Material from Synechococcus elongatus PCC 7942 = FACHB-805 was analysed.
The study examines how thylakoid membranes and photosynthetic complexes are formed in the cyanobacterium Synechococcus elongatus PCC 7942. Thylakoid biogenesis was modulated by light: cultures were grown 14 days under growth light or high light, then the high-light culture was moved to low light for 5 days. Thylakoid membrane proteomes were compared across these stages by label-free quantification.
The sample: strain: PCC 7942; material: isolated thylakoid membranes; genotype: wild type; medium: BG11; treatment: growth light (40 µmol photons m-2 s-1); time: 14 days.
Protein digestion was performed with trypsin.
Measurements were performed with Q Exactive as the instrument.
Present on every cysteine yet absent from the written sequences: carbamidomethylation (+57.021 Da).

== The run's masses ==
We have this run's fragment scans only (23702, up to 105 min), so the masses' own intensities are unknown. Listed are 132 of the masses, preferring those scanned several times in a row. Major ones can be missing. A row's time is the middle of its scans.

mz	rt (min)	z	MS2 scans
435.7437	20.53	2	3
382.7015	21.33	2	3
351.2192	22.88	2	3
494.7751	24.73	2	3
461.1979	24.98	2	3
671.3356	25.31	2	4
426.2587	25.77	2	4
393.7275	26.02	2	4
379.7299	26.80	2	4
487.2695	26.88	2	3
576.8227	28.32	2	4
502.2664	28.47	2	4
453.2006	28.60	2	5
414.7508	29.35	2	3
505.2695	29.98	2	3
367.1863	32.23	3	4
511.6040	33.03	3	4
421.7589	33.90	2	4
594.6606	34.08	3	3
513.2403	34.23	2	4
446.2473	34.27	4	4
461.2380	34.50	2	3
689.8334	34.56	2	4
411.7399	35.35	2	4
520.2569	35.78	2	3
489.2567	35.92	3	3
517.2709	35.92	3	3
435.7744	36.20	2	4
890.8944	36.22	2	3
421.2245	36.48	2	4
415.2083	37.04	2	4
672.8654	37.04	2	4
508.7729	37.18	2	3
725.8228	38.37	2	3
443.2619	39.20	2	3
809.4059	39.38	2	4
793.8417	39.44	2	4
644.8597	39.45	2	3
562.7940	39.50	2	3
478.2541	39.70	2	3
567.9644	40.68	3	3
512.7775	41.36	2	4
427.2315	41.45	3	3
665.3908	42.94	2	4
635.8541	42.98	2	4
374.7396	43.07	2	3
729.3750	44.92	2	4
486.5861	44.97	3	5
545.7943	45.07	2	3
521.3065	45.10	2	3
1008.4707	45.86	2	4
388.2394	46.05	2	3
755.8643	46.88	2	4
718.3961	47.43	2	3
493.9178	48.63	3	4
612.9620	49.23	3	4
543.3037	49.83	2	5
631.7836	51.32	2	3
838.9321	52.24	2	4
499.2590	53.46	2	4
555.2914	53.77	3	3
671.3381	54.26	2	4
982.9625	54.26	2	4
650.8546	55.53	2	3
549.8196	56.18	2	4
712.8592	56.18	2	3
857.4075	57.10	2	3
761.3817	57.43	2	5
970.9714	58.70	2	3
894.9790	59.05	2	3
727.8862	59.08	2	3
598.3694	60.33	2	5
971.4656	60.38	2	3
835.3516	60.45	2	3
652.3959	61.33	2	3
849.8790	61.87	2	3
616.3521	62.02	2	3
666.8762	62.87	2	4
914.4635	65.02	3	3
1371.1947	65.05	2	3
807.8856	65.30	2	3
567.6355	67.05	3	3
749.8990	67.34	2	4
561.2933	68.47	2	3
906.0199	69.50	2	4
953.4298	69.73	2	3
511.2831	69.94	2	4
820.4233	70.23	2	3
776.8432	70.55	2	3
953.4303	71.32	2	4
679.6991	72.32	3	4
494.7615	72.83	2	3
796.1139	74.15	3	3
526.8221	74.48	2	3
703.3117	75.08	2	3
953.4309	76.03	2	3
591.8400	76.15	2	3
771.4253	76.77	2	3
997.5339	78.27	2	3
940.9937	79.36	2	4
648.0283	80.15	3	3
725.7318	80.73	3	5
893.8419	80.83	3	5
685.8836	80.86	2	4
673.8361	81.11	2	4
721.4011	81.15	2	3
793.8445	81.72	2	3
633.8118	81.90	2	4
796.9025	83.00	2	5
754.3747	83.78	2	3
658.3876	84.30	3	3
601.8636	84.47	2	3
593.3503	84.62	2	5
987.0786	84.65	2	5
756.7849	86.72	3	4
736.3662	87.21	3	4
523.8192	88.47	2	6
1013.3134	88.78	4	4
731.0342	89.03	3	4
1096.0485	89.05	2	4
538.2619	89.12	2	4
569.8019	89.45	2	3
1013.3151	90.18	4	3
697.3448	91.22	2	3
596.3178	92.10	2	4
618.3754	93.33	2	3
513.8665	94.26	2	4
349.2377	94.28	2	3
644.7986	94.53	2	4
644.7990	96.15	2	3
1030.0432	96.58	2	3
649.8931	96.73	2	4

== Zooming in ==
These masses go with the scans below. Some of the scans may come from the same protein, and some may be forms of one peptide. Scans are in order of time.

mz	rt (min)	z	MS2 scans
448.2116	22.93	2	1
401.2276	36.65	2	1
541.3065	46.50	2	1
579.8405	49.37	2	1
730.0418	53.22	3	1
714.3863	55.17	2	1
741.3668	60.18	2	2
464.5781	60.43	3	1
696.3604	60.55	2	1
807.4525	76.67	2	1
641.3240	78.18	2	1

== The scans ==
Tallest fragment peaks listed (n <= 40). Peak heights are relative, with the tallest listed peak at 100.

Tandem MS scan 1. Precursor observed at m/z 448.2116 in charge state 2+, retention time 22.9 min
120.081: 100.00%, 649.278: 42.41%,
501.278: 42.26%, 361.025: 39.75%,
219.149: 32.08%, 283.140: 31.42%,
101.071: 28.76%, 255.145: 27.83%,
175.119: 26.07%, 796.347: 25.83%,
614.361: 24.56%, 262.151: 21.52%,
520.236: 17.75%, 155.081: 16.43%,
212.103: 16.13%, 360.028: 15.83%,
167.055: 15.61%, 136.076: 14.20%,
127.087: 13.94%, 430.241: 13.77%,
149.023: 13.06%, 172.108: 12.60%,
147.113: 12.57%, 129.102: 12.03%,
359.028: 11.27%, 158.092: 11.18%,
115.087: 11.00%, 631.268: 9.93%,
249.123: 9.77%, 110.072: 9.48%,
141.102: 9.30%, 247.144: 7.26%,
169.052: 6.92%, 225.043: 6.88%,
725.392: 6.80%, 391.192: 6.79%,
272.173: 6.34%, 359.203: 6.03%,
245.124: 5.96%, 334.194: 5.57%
First choice: VFEEESR, near certain, 99%
Source protein: GMP synthase [glutamine-hydrolyzing] (guaA, Q5N2F8)
Assigned peaks: [(120.081, "immonium F"), (649.278, "y5"), (219.149, "a2"), (175.119, "y1"), (796.347, "y6"), (262.151, "y2"), (520.236, "y4"), (158.092, "y1-17"), (631.268, "y5-18"), (247.144, "b2"), (391.192, "y3"), (245.124, "y2-17")]

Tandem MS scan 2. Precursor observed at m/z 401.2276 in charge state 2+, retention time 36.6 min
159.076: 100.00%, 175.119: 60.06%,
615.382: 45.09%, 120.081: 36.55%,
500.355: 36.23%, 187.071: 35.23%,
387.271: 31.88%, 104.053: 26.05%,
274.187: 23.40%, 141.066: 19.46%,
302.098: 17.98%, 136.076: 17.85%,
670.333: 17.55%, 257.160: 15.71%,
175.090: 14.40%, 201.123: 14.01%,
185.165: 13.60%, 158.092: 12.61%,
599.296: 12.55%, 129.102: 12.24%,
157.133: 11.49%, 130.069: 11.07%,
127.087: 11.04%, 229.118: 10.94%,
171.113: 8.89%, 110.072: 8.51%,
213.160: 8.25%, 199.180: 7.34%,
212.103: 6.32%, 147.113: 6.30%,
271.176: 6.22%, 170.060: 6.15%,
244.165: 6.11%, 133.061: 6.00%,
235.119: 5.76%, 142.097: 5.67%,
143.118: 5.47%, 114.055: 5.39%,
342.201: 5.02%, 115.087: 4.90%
First choice: DADLIVR, near certain, 99%
Source protein: GMP synthase [glutamine-hydrolyzing] (guaA, Q5N2F8)
Assigned peaks: [(159.076, "a2"), (175.119, "y1"), (615.382, "y5"), (500.355, "y4"), (187.071, "b2"), (387.271, "y3"), (274.187, "y2"), (302.098, "b3"), (257.160, "y2-17"), (201.123, "internal-DL-28"), (185.165, "internal-IV-28"), (158.092, "y1-17"), (229.118, "internal-DL"), (213.160, "internal-IV"), (342.201, "internal-DLI")]

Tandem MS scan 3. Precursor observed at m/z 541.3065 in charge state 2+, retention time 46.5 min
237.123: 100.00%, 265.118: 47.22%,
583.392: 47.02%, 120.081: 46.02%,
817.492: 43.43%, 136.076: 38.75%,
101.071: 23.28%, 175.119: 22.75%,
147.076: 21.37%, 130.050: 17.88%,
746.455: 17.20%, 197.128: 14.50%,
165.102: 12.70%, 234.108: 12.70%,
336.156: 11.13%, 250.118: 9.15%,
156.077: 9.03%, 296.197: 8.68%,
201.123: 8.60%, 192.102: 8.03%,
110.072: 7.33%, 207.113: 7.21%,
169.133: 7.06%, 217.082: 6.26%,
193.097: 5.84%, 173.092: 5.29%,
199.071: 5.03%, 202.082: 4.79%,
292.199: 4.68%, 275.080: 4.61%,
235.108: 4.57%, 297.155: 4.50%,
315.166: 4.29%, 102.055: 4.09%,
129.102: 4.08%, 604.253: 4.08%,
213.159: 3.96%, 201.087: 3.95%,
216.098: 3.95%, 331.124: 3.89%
First choice: TYAYPVVLR, near certain, 99%
Source protein: GMP synthase [glutamine-hydrolyzing] (guaA, Q5N2F8)
Assigned peaks: [(237.123, "a2"), (265.118, "b2"), (583.392, "y5"), (817.492, "y7"), (136.076, "immonium Y"), (175.119, "y1"), (746.455, "y6"), (197.128, "internal-PV"), (336.156, "b3"), (296.197, "internal-PVV"), (207.113, "internal-YA-28"), (169.133, "internal-PV-28"), (292.199, "y5^2"), (235.108, "internal-YA"), (213.159, "internal-VL")]

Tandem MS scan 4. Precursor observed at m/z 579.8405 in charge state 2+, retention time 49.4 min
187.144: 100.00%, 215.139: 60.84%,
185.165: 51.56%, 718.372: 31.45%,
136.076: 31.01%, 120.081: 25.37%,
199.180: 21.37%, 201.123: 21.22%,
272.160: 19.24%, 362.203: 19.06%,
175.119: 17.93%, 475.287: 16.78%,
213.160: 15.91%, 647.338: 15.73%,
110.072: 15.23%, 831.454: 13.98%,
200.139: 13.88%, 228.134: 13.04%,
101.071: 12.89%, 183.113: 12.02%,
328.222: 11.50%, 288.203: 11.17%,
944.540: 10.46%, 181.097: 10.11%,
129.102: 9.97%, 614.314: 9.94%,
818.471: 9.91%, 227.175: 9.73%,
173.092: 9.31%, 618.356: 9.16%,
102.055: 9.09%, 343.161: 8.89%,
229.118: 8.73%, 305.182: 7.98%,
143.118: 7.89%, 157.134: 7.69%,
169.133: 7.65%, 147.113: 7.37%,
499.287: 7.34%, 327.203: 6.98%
First choice: TLLLAGDIGGTK, near certain, 99%
Source protein: Glucokinase (glk, Q31RR6)
Assigned peaks: [(187.144, "a2"), (215.139, "b2"), (718.372, "y8"), (199.180, "internal-LL-28"), (201.123, "internal-DI-28"), (362.203, "y4"), (475.287, "y5"), (647.338, "y7"), (831.454, "y9"), (228.134, "internal-IGG"), (328.222, "b3"), (944.540, "y10"), (129.102, "y1-18"), (227.175, "internal-LL"), (343.161, "internal-GDIG"), (229.118, "internal-DI"), (305.182, "y3"), (147.113, "y1")]

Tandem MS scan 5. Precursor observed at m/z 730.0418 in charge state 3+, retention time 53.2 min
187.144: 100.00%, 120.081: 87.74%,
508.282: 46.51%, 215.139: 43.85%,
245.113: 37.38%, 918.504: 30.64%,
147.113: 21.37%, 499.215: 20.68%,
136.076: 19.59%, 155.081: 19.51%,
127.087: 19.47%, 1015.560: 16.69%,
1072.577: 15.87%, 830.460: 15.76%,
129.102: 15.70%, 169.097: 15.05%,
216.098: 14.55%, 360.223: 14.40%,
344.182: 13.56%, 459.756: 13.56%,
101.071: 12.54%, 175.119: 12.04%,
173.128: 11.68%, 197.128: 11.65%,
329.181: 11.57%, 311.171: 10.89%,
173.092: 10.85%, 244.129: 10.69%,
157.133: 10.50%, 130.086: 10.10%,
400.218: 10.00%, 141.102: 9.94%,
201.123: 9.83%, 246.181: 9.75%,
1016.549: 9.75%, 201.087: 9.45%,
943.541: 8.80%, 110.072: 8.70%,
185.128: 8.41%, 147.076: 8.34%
First choice: LTNAPAGASDFAGPPNTFVNVK, very likely, 90%
Source protein: ANL05 (anL05, Q8KUW8)
Assigned peaks: [(187.144, "a2"), (120.081, "immonium F"), (508.282, "y9^2"), (215.139, "b2"), (918.504, "y8"), (147.113, "y1"), (499.215, "internal-PAGASD"), (155.081, "internal-GP"), (127.087, "internal-GP-28"), (1015.560, "y9"), (1072.577, "y10"), (129.102, "y1-18"), (169.097, "internal-AP"), (216.098, "internal-TN"), (360.223, "y3"), (459.756, "y8^2"), (197.128, "b2-18"), (329.181, "b3"), (311.171, "b3-18"), (130.086, "y1-17"), (400.218, "b4"), (141.102, "internal-AP-28"), (246.181, "y2")]

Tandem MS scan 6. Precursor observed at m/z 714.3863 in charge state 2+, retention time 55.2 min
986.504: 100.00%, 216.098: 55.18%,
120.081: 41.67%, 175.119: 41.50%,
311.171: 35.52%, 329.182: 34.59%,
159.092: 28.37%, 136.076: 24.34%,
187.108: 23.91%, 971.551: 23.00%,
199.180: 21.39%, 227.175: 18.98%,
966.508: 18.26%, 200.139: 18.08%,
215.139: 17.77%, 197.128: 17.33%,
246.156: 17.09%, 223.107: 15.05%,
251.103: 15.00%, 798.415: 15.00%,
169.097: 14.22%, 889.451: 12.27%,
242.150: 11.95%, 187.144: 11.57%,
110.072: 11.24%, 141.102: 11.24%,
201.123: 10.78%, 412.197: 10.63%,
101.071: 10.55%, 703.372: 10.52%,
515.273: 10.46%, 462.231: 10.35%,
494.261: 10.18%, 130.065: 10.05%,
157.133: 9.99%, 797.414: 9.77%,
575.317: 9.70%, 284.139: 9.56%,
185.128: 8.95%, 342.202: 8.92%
First choice: LTNLPWQLSEAR, near certain, 99%
Source protein: Glucokinase (glk, Q31RR6)
Assigned peaks: [(986.504, "y8"), (216.098, "internal-TN"), (175.119, "y1"), (311.171, "b3-18"), (329.182, "b3"), (159.092, "immonium W"), (215.139, "b2"), (197.128, "b2-18"), (246.156, "y2"), (889.451, "y7"), (242.150, "internal-QL"), (187.144, "a2"), (201.123, "internal-LS"), (412.197, "internal-PWQ"), (101.071, "immonium Q"), (703.372, "y6"), (462.231, "y4"), (575.317, "y5"), (284.139, "internal-PW")]

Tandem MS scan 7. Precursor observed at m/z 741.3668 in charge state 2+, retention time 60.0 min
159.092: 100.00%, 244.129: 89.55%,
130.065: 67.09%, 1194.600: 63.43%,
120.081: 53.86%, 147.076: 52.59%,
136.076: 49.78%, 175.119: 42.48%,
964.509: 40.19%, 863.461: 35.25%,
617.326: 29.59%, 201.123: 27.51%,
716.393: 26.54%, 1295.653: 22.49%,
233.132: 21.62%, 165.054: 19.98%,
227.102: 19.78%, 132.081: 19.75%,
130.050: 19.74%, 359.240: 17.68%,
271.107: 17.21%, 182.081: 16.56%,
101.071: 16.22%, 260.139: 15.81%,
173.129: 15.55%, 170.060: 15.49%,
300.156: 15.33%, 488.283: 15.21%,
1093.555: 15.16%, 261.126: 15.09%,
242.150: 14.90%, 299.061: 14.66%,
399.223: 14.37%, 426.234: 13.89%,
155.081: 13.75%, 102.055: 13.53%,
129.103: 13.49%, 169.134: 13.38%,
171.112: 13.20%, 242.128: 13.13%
First choice: WTTETFVEEAIR, near certain, 99%
Source protein: GMP synthase [glutamine-hydrolyzing] (guaA, Q5N2F8)
Assigned peaks: [(159.092, "immonium W"), (1194.600, "y10"), (120.081, "immonium F"), (175.119, "y1"), (964.509, "y8"), (863.461, "y7"), (617.326, "y5"), (716.393, "y6"), (1295.653, "y11"), (359.240, "y3"), (260.139, "a2"), (488.283, "y4"), (1093.555, "y9"), (102.055, "immonium E")]

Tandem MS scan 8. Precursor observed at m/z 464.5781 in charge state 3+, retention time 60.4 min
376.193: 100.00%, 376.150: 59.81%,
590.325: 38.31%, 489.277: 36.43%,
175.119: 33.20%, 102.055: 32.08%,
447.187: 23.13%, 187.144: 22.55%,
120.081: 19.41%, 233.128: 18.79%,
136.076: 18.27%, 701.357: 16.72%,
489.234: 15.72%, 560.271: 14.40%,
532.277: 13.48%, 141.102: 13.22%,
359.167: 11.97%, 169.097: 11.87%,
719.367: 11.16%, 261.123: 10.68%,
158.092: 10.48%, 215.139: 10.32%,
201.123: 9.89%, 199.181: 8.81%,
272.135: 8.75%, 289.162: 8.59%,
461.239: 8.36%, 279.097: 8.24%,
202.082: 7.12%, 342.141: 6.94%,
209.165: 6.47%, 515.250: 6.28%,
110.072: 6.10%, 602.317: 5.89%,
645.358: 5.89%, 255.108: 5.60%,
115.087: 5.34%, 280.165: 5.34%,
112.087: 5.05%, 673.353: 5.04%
First choice: APYDLLETISNR, near certain, 99%
Source protein: GMP synthase [glutamine-hydrolyzing] (guaA, Q5N2F8)
Assigned peaks: [(376.193, "y3"), (376.150, "internal-PYD"), (590.325, "y5"), (489.277, "y4"), (175.119, "y1"), (102.055, "immonium E"), (447.187, "b4"), (187.144, "internal-TI-28"), (233.128, "internal-PY-28"), (136.076, "immonium Y"), (701.357, "y6-18"), (489.234, "internal-PYDL"), (560.271, "b5"), (532.277, "a5"), (141.102, "a2"), (359.167, "y3-17"), (169.097, "b2"), (719.367, "y6"), (261.123, "internal-PY"), (158.092, "y1-17"), (215.139, "internal-TI"), (201.123, "internal-IS"), (272.135, "y2-17"), (289.162, "y2"), (279.097, "internal-YD"), (202.082, "internal-SN"), (602.317, "internal-PYDLL"), (645.358, "a6"), (112.087, "immonium R-17"), (673.353, "b6")]

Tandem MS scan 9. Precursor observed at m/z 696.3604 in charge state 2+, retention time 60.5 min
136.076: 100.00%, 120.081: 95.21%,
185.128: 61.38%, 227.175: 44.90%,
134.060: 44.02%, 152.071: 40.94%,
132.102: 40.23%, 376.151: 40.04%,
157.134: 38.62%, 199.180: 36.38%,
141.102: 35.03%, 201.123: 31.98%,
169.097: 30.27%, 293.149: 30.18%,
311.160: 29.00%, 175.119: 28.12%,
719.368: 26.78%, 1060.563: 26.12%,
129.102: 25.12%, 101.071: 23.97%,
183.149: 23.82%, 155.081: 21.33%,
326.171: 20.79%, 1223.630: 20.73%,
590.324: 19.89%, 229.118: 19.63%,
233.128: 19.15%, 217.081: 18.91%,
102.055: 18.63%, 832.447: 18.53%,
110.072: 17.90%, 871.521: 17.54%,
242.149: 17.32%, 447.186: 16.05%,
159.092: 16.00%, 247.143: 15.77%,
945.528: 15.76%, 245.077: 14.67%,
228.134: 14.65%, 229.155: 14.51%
Same neutral mass as scan 8, at another charge and at about the same time. Recurring here: that scan's b2, b4, y1, y5 and y6.
First choice: APYDLLETISNR, near certain, 99%
Source protein: GMP synthase [glutamine-hydrolyzing] (guaA, Q5N2F8)
Assigned peaks: [(136.076, "immonium Y"), (376.151, "internal-PYD"), (141.102, "a2"), (169.097, "b2"), (175.119, "y1"), (719.368, "y6"), (1060.563, "y9"), (1223.630, "y10"), (590.324, "y5"), (102.055, "immonium E"), (832.447, "y7"), (447.186, "b4"), (945.528, "y8")]

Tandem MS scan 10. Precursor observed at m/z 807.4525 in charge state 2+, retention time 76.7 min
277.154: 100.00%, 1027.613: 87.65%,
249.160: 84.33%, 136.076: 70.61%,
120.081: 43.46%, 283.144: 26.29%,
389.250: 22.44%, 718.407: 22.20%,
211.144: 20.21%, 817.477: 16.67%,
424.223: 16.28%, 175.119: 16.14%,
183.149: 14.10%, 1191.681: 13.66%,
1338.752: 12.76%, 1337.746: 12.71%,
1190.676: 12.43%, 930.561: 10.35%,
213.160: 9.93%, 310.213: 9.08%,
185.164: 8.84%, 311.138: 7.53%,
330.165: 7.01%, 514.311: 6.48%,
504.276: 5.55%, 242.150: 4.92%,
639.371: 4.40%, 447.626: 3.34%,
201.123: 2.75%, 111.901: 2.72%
First choice: LYFYPLVTLDITR, near certain, 99%
Source protein: ANL05 (anL05, Q8KUW8)
Assigned peaks: [(277.154, "b2"), (1027.613, "y9"), (249.160, "a2"), (136.076, "immonium Y"), (120.081, "immonium F"), (283.144, "internal-YF-28"), (389.250, "y3"), (718.407, "y6"), (211.144, "internal-PL"), (817.477, "y7"), (424.223, "b3"), (175.119, "y1"), (183.149, "internal-PL-28"), (1191.681, "y10 iso1"), (1338.752, "y11 iso1"), (1337.746, "y11"), (1190.676, "y10"), (930.561, "y8"), (213.160, "internal-LV"), (310.213, "internal-PLV"), (185.164, "internal-LV-28"), (311.138, "internal-YF"), (330.165, "internal-TLD"), (514.311, "y9^2"), (504.276, "y4"), (639.371, "internal-PLVTLD"), (201.123, "internal-VT")]

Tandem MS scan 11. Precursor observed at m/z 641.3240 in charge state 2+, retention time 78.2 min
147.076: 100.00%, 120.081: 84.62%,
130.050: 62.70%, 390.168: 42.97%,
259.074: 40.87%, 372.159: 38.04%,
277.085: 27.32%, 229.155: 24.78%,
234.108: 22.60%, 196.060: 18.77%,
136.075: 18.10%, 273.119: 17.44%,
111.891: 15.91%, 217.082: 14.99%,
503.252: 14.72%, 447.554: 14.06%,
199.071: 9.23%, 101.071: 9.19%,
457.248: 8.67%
First choice: EM[+15.9949]LIILDFGSQ, near certain, 99%
Source protein: GMP synthase [glutamine-hydrolyzing] (guaA, Q5N2F8)
Assigned peaks: [(147.076, "y1"), (120.081, "immonium F"), (130.050, "y1-17"), (390.168, "b3"), (259.074, "b2-18"), (372.159, "b3-18"), (277.085, "b2"), (234.108, "y2"), (273.119, "y3-18"), (217.082, "y2-17"), (503.252, "b4"), (101.071, "immonium Q")]

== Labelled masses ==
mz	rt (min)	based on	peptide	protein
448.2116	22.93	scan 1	VFEEESR	guaA
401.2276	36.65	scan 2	DADLIVR	guaA
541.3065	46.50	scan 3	TYAYPVVLR	guaA
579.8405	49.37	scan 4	TLLLAGDIGGTK	glk
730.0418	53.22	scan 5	LTNAPAGASDFAGPPNTFVNVK	anL05
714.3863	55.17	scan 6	LTNLPWQLSEAR	glk
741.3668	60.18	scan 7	WTTETFVEEAIR	guaA
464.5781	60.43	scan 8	APYDLLETISNR	guaA
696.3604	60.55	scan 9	APYDLLETISNR	guaA
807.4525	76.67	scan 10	LYFYPLVTLDITR	anL05
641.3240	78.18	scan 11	EM[+15.9949]LIILDFGSQ	guaA

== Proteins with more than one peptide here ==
- Scans 1, 2, 3, 7, 8, 9 and 11: 6 peptides of GMP synthase [glutamine-hydrolyzing] (guaA, Q5N2F8). These scans cover residues 19-29, 211-222, 321-327, 435-441, 474-482 and 497-508 of its 534 residues.
- Scans 4 and 6: 2 peptides of Glucokinase (glk, Q31RR6). These scans cover residues 2-13 and 80-91 of its 345 residues.
- Scans 5 and 10: 2 peptides of ANL05 (anL05, Q8KUW8). These scans cover residues 48-60 and 63-84 of its 474 residues.